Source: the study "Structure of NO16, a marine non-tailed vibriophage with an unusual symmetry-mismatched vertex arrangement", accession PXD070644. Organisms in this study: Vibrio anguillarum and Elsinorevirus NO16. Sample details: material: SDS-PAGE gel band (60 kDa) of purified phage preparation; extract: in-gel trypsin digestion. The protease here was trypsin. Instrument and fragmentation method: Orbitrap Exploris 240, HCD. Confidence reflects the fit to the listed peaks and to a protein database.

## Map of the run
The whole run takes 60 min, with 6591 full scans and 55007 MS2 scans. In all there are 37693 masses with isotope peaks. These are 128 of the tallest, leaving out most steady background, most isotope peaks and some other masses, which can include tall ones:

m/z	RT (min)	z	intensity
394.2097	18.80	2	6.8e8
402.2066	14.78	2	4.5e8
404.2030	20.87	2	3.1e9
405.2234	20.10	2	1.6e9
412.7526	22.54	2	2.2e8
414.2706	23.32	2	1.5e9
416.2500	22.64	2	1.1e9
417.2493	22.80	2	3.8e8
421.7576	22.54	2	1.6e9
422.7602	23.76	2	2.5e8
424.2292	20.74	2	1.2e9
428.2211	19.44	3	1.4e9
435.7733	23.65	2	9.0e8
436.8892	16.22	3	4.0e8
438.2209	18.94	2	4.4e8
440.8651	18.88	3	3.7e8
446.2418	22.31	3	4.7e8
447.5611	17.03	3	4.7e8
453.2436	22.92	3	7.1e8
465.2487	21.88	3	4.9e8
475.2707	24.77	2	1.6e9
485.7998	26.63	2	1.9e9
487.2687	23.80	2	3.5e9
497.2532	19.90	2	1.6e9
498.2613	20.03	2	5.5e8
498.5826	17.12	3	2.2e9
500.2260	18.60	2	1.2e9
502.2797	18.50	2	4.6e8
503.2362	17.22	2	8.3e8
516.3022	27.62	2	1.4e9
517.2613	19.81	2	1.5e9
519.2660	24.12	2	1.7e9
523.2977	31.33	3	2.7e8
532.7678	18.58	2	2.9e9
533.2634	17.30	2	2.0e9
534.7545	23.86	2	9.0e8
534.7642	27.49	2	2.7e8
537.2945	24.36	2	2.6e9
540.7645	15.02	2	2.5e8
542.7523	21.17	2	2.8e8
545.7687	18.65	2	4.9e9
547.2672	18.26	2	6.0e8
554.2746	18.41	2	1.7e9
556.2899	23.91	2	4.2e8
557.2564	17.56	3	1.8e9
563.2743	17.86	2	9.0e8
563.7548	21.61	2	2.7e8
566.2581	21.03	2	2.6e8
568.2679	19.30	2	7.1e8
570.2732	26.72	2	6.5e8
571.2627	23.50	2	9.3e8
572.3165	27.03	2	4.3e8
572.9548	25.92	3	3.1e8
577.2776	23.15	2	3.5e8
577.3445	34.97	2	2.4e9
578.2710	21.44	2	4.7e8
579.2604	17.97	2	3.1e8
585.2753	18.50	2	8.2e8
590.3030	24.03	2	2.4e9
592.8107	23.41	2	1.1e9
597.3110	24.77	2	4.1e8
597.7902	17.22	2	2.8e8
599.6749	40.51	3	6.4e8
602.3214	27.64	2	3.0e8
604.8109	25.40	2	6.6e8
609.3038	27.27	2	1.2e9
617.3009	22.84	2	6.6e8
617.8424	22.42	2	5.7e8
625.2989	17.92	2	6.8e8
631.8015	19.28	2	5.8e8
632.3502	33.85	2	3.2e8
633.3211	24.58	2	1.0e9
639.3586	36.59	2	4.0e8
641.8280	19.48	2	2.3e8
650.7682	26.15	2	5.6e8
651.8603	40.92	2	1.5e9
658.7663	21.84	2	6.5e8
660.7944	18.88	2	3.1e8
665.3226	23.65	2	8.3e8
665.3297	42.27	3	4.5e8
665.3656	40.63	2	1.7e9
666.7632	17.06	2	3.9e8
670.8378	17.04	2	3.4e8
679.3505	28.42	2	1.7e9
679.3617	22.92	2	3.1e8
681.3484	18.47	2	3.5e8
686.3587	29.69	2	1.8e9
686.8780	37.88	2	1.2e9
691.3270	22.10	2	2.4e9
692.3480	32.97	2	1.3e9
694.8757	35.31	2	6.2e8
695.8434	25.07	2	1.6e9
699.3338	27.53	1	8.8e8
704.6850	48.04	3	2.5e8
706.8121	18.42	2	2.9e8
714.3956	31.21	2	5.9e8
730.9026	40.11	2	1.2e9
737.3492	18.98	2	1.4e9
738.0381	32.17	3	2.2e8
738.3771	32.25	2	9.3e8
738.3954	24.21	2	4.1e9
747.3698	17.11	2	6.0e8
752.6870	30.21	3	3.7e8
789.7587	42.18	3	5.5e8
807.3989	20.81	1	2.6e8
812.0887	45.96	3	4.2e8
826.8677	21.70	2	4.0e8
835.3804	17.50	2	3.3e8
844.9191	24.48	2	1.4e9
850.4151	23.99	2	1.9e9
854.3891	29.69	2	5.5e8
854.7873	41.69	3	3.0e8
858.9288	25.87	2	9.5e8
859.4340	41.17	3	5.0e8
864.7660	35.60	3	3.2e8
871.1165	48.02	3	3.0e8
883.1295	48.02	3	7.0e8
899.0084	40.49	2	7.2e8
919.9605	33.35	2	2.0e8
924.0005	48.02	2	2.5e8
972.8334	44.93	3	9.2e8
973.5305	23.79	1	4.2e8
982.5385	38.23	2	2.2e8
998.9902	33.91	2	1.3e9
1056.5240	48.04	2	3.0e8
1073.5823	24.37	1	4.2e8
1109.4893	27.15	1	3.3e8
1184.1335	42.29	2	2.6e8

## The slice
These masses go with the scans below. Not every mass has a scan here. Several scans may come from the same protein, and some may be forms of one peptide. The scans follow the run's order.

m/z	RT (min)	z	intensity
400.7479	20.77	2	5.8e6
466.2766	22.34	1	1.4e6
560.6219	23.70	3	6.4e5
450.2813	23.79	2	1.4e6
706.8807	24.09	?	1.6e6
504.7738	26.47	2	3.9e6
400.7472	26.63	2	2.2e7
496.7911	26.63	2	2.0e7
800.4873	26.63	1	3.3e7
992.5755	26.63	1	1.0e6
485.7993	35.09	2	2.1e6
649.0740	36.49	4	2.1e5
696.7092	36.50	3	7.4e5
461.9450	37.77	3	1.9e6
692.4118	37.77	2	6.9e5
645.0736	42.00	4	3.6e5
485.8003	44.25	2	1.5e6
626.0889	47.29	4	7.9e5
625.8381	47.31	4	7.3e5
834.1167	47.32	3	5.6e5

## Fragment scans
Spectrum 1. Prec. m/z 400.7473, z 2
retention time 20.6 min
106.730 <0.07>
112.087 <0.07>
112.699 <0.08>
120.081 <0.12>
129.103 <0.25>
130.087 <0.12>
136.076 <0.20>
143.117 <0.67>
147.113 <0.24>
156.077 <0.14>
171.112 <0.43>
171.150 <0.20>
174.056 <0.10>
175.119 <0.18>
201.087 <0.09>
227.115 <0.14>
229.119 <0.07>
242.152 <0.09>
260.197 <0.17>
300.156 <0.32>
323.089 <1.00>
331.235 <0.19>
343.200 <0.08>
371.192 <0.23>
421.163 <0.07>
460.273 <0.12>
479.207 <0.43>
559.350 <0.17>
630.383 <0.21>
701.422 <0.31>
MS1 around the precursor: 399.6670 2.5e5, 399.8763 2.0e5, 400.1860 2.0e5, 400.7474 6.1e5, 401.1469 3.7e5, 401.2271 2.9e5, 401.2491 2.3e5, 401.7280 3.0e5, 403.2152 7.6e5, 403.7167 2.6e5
Ions assigned: y1+ 147.113, y2+ 260.197, y3+ 331.235, y4+ 460.273, y5+ 559.350, y6+ 630.383, y7+ 701.422, b2+ 171.112, b3+ 242.152, y1-H2O+ 129.103, y1-NH3+ 130.087, a2+ 143.117, int. EA 201.087, int. VE 229.119, int. AVE 300.156, int. AAVE 371.192
Call: VAAVEALK - firm
Protein: Chaperonin GroEL (groL, A0ABD4KMS5)

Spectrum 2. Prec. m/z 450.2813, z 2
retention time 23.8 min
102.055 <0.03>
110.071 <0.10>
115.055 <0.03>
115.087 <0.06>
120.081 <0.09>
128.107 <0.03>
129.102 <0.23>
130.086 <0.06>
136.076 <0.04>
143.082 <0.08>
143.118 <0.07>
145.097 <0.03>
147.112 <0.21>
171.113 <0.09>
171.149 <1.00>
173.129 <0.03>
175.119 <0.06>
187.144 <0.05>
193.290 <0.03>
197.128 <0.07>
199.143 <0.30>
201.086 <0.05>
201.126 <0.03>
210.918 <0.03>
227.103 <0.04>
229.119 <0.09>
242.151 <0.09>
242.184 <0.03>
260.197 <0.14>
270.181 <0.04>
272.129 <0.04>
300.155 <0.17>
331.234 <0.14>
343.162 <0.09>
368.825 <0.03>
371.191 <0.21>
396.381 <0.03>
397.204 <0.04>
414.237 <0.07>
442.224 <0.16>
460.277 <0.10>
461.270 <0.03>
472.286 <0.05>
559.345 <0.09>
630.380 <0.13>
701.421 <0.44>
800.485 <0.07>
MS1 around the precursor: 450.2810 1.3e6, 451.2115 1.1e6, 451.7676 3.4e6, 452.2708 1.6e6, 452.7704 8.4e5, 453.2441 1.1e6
Compared with scan 1, the neutral mass is about 99.07 Da heavier. The peaks in common include that scan's y1+, y2+, y3+, y4+, y5+, y6+ and y7+. Shifted by that mass: that scan's b2+ to 270.181 (b3+ here).
Ions assigned: y1+ 147.112, y2+ 260.197, y3+ 331.234, y4+ 460.277, y5+ 559.345, y6+ 630.380, y7+ 701.421, y8+ 800.485, b2+ 199.143, b3+ 270.181, y1-H2O+ 129.102, y1-NH3+ 130.086, a2+ 171.149, a3+ 242.184, int. AA-CO 115.087, int. AA 143.082, int. VA-CO 143.118, int. VA 171.113, int. EA 201.086, int. VE 229.119, int. VAA 242.151, int. AVE 300.155, int. AAVE 371.191, immonium E 102.055
Call: VVAAVEALK - firm
Protein: Chaperonin GroEL (groL, A0ABD4KMS5)

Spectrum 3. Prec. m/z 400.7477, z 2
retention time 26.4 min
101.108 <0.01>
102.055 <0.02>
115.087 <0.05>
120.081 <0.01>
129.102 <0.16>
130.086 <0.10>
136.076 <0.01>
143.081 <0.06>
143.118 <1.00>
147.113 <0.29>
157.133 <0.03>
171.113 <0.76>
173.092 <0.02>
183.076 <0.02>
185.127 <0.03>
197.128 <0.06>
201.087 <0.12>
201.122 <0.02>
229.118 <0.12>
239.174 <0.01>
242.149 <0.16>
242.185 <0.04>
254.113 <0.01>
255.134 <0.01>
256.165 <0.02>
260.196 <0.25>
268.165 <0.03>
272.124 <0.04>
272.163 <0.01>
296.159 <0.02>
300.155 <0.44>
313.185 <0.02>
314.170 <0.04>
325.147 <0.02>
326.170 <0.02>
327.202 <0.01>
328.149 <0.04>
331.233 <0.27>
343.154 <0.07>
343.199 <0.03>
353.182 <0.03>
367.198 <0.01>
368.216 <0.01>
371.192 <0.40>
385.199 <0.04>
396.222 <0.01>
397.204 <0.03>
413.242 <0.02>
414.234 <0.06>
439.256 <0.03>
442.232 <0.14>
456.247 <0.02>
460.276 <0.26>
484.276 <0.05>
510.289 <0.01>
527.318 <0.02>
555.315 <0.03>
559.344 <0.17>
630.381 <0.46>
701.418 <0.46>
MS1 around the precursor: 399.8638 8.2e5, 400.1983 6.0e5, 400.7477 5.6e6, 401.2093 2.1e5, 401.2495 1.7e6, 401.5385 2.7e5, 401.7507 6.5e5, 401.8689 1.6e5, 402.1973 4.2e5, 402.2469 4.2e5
The same precursor as scan 1, but 6 min later. The peaks in common include that scan's b3+, y1+, y2+, y3+, y4+, y5+, y6+ and y7+.
Ions assigned: y1+ 147.113, y2+ 260.196, y3+ 331.233, y4+ 460.276, y5+ 559.344, y6+ 630.381, y7+ 701.418, b2+ 171.113, b3+ 242.149, y1-H2O+ 129.102, y1-NH3+ 130.086, y2-H2O+ 242.185, a2+ 143.118, int. AA-CO 115.087, int. AA 143.081, int. AL-CO 157.133, int. EA-CO 173.092, int. EA-H2O 183.076, int. AL 185.127, int. EA 201.087, int. VE-CO 201.122, int. VE 229.118, int. EAL-H2O 296.159, int. AVE 300.155, int. EAL 314.170, int. AAVE 371.192, int. VEAL 413.242, immonium K 101.108, immonium E 102.055
Call: VAAVEALK - firm
Protein: Chaperonin GroEL (groL, A0ABD4KMS5)

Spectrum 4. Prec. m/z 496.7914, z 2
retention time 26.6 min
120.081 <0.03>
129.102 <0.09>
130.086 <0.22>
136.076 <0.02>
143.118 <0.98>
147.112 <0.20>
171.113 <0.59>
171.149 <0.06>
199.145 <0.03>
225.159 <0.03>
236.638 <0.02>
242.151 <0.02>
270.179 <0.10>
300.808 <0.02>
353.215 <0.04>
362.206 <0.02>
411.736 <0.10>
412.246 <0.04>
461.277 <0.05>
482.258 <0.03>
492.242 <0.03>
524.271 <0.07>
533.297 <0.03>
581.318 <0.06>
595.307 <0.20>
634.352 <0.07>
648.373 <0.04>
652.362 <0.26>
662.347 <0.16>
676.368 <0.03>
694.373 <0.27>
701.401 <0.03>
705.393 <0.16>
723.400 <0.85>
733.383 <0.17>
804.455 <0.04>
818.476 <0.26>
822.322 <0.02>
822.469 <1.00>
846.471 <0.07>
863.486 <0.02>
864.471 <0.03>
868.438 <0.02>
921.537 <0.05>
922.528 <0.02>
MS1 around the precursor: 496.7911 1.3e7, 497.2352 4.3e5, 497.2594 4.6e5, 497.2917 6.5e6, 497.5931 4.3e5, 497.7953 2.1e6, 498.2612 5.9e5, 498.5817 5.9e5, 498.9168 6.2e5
Compared with scan 2, the neutral mass is about 93.02 Da heavier. Shared peaks include that scan's y1+. Moved by the same mass: scan 2's y5+ to 652.362 (y6+ here), y6+ to 723.400 (y7+ here).
Ions assigned: y1+ 147.112, y4+ 482.258, y6+ 652.362, y7+ 723.400, y7++ 362.206, y8+ 822.469, y8++ 411.736, y9+ 921.537, b2+ 171.113, b3+ 270.179, b7+ 662.347, b8+ 733.383, b9+ 846.471, y1-H2O+ 129.102, y1-NH3+ 130.086, y6-H2O+ 634.352, y7-H2O+ 705.393, y8-H2O+ 804.455, a2+ 143.118, a9+ 818.476, int. VV-CO 171.149, int. VV 199.145, int. VAA 242.151
Call: AVVAAVEALK, carrying a sodium ion in place of a proton (+21.982 Da) at an undetermined site - good
Protein: Chaperonin GroEL (groL, A0ABD4KMS5)

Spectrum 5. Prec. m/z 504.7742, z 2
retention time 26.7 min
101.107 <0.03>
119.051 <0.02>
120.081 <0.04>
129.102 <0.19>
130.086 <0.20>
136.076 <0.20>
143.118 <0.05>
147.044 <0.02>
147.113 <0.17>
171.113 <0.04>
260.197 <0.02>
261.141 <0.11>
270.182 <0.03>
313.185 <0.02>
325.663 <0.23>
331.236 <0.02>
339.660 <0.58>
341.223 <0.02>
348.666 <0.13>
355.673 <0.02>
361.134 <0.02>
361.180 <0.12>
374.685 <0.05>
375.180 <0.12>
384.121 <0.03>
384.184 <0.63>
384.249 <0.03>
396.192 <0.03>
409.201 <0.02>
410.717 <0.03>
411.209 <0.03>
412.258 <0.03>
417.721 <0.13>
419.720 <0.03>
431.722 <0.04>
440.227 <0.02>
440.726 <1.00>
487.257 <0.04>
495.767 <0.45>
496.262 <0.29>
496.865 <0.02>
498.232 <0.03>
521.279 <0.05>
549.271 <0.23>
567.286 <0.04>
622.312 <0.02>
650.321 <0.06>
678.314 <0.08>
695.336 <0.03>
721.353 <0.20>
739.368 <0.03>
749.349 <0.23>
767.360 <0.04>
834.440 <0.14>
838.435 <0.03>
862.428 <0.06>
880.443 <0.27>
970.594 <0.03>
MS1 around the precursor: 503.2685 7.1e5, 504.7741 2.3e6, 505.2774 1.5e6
Against scan 4, the neutral mass is about 15.97 Da heavier. Recurring here: that scan's b2+, b3+ and y1+. Moved by the same mass: scan 4's b7+ to 678.314, b8+ to 749.349, b9+ to 862.428, y4+ to 498.232, y7+ to 739.368.
Ions assigned: y1+ 147.113, y2+ 260.197, y3+ 331.236, y4+ 498.232, y7+ 739.368, y8+ 838.435, y8++ 419.720, b2+ 171.113, b3+ 270.182, b4+ 341.223, b5+ 412.258, b7+ 678.314, b8+ 749.349, b9+ 862.428, y1-H2O+ 129.102, y1-NH3+ 130.086, y6-H2O+ 650.321, y6-H2O++ 325.663, y7-H2O+ 721.353, y7-H2O++ 361.180, y8-H2O++ 410.717, y8-NH3++ 411.209, a2+ 143.118, a9+ 834.440, parent-H2O++ 495.767, parent-NH3++ 496.262, immonium K 101.107
Call: AVVAAVEALK, carrying a calcium ion in place of two protons (+37.947 Da) at an undetermined site - good
Protein: Chaperonin GroEL (groL, A0ABD4KMS5)

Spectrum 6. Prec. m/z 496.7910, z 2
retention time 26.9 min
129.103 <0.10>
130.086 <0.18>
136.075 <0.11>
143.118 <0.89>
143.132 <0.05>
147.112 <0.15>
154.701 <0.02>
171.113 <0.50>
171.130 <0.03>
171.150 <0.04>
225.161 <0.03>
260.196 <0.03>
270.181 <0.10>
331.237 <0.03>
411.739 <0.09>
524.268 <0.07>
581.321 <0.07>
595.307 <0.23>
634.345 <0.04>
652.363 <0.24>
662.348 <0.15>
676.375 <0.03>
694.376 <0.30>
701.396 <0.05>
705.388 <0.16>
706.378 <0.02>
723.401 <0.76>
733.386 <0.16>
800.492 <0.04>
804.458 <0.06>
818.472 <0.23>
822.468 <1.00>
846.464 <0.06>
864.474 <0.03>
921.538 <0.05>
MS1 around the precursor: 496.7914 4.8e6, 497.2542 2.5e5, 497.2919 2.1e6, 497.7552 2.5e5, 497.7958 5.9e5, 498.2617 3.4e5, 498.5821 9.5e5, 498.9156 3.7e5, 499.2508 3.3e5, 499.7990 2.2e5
The same precursor as scan 4 and at about the same time. Recurring here: scan 4's b8+, b9+, y1+, y6+, y7+, y8+, y8++ and y9+.
Ions assigned: y1+ 147.112, y2+ 260.196, y3+ 331.237, y5+ 581.321, y6+ 652.363, y7+ 723.401, y8+ 822.468, y8++ 411.739, y9+ 921.538, b2+ 171.113, b3+ 270.181, b7+ 662.348, b8+ 733.386, b9+ 846.464, y1-H2O+ 129.103, y1-NH3+ 130.086, y7-H2O+ 705.388, y7-NH3+ 706.378, y8-H2O+ 804.458, a2+ 143.118, a9+ 818.472
Call: AVVAAVEALK, carrying a sodium ion in place of a proton (+21.982 Da) at an undetermined site - good
Protein: Chaperonin GroEL (groL, A0ABD4KMS5)

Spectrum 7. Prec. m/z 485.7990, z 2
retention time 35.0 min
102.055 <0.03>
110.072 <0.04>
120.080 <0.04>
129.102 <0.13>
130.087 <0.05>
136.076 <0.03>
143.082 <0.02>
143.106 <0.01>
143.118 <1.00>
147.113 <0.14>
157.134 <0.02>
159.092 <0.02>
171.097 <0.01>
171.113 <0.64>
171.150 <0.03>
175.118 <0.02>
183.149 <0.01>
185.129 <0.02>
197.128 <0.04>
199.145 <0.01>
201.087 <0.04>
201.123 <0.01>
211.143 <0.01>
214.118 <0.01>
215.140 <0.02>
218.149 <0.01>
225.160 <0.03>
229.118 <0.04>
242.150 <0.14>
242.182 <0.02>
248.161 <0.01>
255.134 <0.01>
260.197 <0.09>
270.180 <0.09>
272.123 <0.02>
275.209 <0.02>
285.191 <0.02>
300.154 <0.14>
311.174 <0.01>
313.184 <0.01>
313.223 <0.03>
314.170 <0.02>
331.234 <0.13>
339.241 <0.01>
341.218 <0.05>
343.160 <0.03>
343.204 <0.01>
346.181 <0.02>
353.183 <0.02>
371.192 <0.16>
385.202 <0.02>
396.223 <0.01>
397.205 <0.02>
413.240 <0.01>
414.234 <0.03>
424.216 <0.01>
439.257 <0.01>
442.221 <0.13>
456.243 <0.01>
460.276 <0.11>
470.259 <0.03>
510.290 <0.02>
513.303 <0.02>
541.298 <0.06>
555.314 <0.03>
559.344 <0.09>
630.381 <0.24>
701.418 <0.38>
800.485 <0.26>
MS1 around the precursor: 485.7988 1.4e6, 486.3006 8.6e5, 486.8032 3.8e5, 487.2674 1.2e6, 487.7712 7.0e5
Against scan 6, this peptide measures about 21.98 Da lighter. Shared peaks include scan 6's b2+, b3+, y1+, y2+ and y3+. Moved by the same mass: scan 6's y5+ to 559.344, y6+ to 630.381, y7+ to 701.418, y8+ to 800.485.
Ions assigned: y1+ 147.113, y2+ 260.197, y3+ 331.234, y4+ 460.276, y5+ 559.344, y6+ 630.381, y7+ 701.418, y8+ 800.485, b2+ 171.113, b3+ 270.180, b4+ 341.218, y1-H2O+ 129.102, y1-NH3+ 130.087, y3-H2O+ 313.223, a2+ 143.118, int. AA 143.082, int. AL-CO 157.134, int. VV-CO 171.150, int. AL 185.129, int. VV 199.145, int. EA 201.087, int. VE-CO 201.123, int. VE 229.118, int. VAA 242.150, int. AVE 300.154, int. EAL 314.170, int. AAVE 371.192, int. VEAL 413.240, immonium E 102.055
Call: AVVAAVEALK - firm
Protein: Chaperonin GroEL (groL, A0ABD4KMS5)

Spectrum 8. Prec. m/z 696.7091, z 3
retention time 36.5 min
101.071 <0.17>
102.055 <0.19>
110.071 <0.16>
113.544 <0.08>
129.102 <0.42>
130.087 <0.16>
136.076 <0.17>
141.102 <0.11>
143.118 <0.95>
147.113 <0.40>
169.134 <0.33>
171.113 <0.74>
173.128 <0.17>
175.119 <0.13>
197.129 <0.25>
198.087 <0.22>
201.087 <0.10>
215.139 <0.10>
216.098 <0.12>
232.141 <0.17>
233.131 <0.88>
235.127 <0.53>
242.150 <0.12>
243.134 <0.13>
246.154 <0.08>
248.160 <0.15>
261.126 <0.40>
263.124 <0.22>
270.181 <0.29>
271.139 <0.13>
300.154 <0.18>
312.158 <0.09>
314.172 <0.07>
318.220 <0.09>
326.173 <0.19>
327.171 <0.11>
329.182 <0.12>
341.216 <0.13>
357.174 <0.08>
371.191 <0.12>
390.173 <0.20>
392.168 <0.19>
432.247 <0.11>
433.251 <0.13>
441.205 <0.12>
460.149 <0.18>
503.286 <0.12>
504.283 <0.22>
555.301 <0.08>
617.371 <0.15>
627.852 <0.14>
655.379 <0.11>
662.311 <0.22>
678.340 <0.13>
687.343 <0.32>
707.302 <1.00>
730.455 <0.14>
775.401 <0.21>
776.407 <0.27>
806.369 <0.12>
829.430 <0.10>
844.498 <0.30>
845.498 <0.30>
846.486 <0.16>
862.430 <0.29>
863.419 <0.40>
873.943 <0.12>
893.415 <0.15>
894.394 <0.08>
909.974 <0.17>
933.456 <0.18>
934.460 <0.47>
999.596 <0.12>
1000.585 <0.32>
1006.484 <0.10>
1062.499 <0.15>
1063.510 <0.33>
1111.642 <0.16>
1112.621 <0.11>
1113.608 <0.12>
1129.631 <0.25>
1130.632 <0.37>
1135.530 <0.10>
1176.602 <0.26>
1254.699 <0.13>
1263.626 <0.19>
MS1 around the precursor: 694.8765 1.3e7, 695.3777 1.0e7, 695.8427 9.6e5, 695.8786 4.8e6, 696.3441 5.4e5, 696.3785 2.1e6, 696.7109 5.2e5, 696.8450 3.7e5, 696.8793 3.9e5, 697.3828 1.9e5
Ions assigned: y1+ 147.113, y2+ 248.160, y6+ 707.302, y7+ 806.369, y9+ 1006.484, y10+ 1135.530, y11+ 1263.626, y16++ 873.943, b2+ 171.113, b3+ 270.181, b4+ 341.216, y1-H2O+ 129.102, y1-NH3+ 130.087, y15-H2O++ 829.430, a2+ 143.118, int. VAA 242.150, int. AVE 300.154, int. EAL 314.172, int. AAVE 371.191, int. PC[Carbamidomethyl]SD 460.149, immonium E 102.055
Call: AVVAAVEALKELSVPC[Carbamidomethyl]SDTK picked at isotope +1 - firm
Protein: Chaperonin GroEL (groL, A0ABD4KMS5)

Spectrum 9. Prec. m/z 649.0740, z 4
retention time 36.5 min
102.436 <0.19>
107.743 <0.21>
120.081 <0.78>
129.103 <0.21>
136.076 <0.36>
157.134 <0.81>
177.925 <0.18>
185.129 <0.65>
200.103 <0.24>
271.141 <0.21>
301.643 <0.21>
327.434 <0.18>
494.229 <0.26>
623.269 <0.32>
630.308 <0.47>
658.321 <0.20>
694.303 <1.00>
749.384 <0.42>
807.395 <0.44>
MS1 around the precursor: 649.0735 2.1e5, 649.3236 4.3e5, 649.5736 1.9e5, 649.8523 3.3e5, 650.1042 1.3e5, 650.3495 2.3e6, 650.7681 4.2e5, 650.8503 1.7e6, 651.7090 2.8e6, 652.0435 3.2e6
Ions assigned: y4+ 494.229, y5+ 623.269, y6+ 694.303, y7+ 807.395, b2+ 185.129, y1-H2O+ 129.103, y6-CH4SO+ 630.308, a2+ 157.134, int. AQ 200.103, int. VGN 271.141
Call: AIAQVGTISANSDSSVGNIIAEAM[Oxidation]EK picked at isotope +1 - speculative; alternatively AIAQVGTISAN[Deamidated]SDSSVGNIIAEAM[Oxidation]EK - speculative; alternatively AIAQVGTISANSDSSVGN[Deamidated]IIAEAM[Oxidation]EK - speculative
Either deamidation, or the instrument picked a heavier isotope.
Protein: Chaperonin GroEL (groL, A0ABD4KMS5), if the peptide is right

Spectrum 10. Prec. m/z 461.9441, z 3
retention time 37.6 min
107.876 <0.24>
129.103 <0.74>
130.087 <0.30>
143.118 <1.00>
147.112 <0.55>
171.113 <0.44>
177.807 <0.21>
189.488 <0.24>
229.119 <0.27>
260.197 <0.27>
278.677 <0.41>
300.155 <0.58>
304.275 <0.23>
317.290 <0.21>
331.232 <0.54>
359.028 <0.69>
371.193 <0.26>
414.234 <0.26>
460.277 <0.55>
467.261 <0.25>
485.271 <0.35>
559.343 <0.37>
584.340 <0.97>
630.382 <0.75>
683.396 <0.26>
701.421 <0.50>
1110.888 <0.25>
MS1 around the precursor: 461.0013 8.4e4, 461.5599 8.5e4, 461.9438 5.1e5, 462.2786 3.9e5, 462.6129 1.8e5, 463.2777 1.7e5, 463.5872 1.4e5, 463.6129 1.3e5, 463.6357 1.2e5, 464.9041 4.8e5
Compared with scan 7, this peptide measures about 413.23 Da heavier. Recurring here: scan 7's y1+, y2+, y3+, y4+, y5+, y6+ and y7+. Shifted by that mass: that scan's b2+ to 584.340 (b6+ here).
Ions assigned: y1+ 147.112, y2+ 260.197, y3+ 331.232, y4+ 460.277, y5+ 559.343, y6+ 630.382, y7+ 701.421, b2+ 171.113, b4+ 414.234, b5+ 485.271, b6+ 584.340, y1-H2O+ 129.103, y1-NH3+ 130.087, b5-H2O+ 467.261, a2+ 143.118, int. ID 229.119, int. AVE 300.155, int. AAVE 371.193
Call: GIDKAVVAAVEALK - firm
Protein: Chaperonin GroEL (groL, A0ABD4KMS5)

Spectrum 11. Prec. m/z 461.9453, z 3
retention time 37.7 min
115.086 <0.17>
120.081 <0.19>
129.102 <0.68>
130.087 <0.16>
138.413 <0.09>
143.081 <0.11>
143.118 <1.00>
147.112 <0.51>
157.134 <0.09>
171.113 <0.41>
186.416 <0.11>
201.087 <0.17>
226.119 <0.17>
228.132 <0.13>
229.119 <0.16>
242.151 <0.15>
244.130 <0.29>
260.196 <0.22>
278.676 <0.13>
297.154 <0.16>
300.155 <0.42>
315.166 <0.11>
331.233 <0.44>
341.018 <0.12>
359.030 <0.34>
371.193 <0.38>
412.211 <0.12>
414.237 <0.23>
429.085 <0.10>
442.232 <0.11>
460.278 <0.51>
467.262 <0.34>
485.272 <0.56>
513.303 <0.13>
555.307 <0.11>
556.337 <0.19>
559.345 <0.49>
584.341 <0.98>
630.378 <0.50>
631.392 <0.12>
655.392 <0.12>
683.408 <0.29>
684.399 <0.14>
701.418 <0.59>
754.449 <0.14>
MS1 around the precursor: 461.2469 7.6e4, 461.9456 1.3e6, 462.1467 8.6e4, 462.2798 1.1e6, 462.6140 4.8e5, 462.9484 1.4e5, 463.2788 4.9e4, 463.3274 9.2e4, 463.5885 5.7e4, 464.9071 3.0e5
Same precursor as scan 10 and at about the same time. Shared peaks include that scan's b6+, y1+, y2+, y3+, y4+, y5+, y6+ and y7+.
Ions assigned: y1+ 147.112, y2+ 260.196, y3+ 331.233, y4+ 460.278, y5+ 559.345, y6+ 630.378, y7+ 701.418, b2+ 171.113, b4+ 414.237, b5+ 485.272, b6+ 584.341, b7+ 683.408, b8+ 754.449, y1-H2O+ 129.102, y1-NH3+ 130.087, y7-NH3+ 684.399, y13-NH3++ 655.392, b5-H2O+ 467.262, a2+ 143.118, int. AA-CO 115.086, int. AA 143.081, int. EA 201.087, int. ID 229.119, int. VAA 242.151, int. DK 244.130, int. AVE 300.155, int. DKA 315.166, int. AAVE 371.193
Call: GIDKAVVAAVEALK - firm
Protein: Chaperonin GroEL (groL, A0ABD4KMS5)

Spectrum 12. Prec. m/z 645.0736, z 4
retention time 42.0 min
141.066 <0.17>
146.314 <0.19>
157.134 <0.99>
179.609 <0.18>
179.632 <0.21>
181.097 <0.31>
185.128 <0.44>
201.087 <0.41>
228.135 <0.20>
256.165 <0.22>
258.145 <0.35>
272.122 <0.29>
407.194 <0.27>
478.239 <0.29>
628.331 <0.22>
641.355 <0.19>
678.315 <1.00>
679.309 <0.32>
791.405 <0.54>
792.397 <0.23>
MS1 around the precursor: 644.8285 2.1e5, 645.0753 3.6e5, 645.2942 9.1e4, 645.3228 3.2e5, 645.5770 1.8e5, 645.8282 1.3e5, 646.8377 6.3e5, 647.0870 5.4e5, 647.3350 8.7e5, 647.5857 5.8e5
Ions assigned: y3+ 407.194, y4+ 478.239, y6+ 678.315, y7+ 791.405, b2+ 185.128, b3+ 256.165, b7+ 641.355, y2-H2O+ 258.145, a2+ 157.134, int. AE 201.087, int. QV 228.135, int. AEA 272.122
Call: AIAQVGTISAN[Deamidated]SDSSVGNIIAEAMEK - tentative; alternatively AIAQVGTISANSDSSVGN[Deamidated]IIAEAMEK - speculative; alternatively AIAQVGTISANSDSSVGNIIAEAMEK picked at isotope +1 - speculative
Either deamidation, or the instrument picked a heavier isotope.
Protein: Chaperonin GroEL (groL, A0ABD4KMS5)

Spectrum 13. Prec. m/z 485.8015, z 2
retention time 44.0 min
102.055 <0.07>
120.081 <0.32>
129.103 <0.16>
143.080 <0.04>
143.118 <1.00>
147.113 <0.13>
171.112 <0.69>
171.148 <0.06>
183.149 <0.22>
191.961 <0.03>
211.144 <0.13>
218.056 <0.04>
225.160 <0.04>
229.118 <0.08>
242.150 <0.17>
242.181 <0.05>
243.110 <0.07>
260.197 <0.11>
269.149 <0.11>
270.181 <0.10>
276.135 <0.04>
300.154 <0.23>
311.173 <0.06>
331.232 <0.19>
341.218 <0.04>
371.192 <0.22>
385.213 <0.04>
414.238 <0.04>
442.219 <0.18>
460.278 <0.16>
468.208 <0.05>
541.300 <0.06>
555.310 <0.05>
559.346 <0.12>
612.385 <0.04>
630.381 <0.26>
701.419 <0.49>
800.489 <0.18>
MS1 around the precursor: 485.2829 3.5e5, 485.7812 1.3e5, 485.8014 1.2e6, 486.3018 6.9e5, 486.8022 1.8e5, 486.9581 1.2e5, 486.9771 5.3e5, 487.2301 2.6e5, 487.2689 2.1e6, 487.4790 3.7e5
The same precursor as scan 7, but 9 min later. Recurring here: that scan's y1+, y2+, y3+, y4+, y5+, y6+, y7+ and y8+.
Ions assigned: y1+ 147.113, y2+ 260.197, y3+ 331.232, y4+ 460.278, y5+ 559.346, y6+ 630.381, y7+ 701.419, y8+ 800.489, b2+ 171.112, b3+ 270.181, b4+ 341.218, y1-H2O+ 129.103, a2+ 143.118, int. AA 143.080, int. VE 229.118, int. VAA 242.150, int. AVE 300.154, int. AAVE 371.192, immonium E 102.055
Call: AVVAAVEALK - firm
Protein: Chaperonin GroEL (groL, A0ABD4KMS5)

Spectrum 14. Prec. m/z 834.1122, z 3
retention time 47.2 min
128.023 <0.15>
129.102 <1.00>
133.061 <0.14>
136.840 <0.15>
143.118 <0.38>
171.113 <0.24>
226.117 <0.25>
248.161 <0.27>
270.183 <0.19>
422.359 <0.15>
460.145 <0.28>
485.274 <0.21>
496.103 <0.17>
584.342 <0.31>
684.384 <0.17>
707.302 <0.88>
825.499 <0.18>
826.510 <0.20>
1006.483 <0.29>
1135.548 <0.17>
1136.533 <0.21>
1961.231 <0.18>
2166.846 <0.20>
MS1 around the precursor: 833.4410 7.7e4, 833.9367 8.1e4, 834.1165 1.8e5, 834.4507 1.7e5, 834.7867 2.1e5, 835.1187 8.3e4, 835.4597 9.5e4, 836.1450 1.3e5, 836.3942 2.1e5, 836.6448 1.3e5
Relative to scan 11, this peptide measures about 1116.50 Da heavier. Recurring here: scan 11's b2+, b5+ and b6+.
Ions assigned: y2+ 248.161, y6+ 707.302, y9+ 1006.483, y10+ 1135.548, b2+ 171.113, b5+ 485.274, b6+ 584.342, b9+ 825.499, y1-H2O+ 129.102, a2+ 143.118, int. AVV 270.183
Call: GIDKAVVAAVEALKELSVPC[Carbamidomethyl]SDTK - good
Protein: Chaperonin GroEL (groL, A0ABD4KMS5)

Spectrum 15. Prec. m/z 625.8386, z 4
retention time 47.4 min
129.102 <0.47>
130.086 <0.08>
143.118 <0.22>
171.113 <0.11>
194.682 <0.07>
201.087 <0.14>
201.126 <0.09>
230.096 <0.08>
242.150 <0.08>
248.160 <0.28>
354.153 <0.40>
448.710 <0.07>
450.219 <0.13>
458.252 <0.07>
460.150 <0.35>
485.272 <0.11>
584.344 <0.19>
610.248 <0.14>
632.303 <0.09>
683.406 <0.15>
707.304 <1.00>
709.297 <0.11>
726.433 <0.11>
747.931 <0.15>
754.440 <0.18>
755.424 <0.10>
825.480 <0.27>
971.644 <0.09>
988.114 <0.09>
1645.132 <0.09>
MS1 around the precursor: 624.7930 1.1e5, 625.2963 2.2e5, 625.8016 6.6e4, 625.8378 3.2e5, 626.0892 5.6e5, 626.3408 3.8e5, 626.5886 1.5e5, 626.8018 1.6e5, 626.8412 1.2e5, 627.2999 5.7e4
Same neutral mass as scan 14, in a different charge state and at about the same time. The peaks in common include scan 14's b2+, b5+, b6+, b9+, y2+ and y6+.
Ions assigned: y2+ 248.160, y4+ 450.219, y5+ 610.248, y6+ 707.304, y6++ 354.153, b2+ 171.113, b5+ 485.272, b6+ 584.344, b7+ 683.406, b8+ 754.440, b9+ 825.480, b15++ 747.931, y1-H2O+ 129.102, y1-NH3+ 130.086, a2+ 143.118, int. EA 201.087, int. VAA 242.150, int. PC[Carbamidomethyl]SD 460.150
Call: GIDKAVVAAVEALKELSVPC[Carbamidomethyl]SDTK - good
Protein: Chaperonin GroEL (groL, A0ABD4KMS5)

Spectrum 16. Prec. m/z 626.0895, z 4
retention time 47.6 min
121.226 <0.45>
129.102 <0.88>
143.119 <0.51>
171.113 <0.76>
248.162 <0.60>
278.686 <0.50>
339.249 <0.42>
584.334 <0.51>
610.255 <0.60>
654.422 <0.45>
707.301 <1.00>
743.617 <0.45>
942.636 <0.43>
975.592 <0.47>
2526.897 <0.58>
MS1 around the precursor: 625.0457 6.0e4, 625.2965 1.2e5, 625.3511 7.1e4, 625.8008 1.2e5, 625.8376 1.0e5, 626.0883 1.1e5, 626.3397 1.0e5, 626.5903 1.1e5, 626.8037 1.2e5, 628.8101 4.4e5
Ions assigned: y2+ 248.162, y5+ 610.255, y6+ 707.301, b2+ 171.113, b6+ 584.334, y1-H2O+ 129.102, a2+ 143.119
Call: GIDKAVVAAVEALKELSVPC[Carbamidomethyl]SDTK picked at isotope +1 - tentative
Protein: Chaperonin GroEL (groL, A0ABD4KMS5), if the peptide is right

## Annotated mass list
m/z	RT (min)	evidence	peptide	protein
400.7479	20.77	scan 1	VAAVEALK	groL
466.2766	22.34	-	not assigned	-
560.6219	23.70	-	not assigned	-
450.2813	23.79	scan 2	VVAAVEALK	groL
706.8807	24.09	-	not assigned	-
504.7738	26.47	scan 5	AVVAAVEALK and a calcium ion in place of two protons (+37.947 Da), position not fixed by the fragments	groL
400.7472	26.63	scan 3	VAAVEALK	groL
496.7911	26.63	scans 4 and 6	AVVAAVEALK plus a sodium ion in place of a proton (+21.982 Da), site not determined	groL
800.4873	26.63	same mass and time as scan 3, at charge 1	VAAVEALK	groL
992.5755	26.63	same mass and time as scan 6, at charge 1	AVVAAVEALK with a sodium ion in place of a proton (+21.982 Da); the site is not settled	groL
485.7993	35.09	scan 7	AVVAAVEALK	groL
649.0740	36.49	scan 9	AIAQVGTISANSDSSVGNIIAEAM[Oxidation]EK picked at isotope +1 (only a guess)	groL, if the peptide is right
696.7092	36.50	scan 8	AVVAAVEALKELSVPC[Carbamidomethyl]SDTK picked at isotope +1	groL
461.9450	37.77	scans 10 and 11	GIDKAVVAAVEALK	groL
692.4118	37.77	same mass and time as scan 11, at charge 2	GIDKAVVAAVEALK	groL
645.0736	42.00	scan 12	AIAQVGTISAN[Deamidated]SDSSVGNIIAEAMEK (uncertain)	groL
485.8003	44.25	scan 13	AVVAAVEALK	groL
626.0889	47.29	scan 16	GIDKAVVAAVEALKELSVPC[Carbamidomethyl]SDTK picked at isotope +1 (uncertain)	groL, if the peptide is right
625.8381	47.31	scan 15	GIDKAVVAAVEALKELSVPC[Carbamidomethyl]SDTK	groL
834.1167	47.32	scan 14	GIDKAVVAAVEALKELSVPC[Carbamidomethyl]SDTK	groL

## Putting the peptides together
- Scans 1, 2, 3, 4, 5, 6, 7, 8, 10, 11, 12, 13, 14 and 15: 7 peptides of Chaperonin GroEL (groL, A0ABD4KMS5). These scans cover residues 119-168 of its 544 residues. Scans 9 and 16 may belong here too.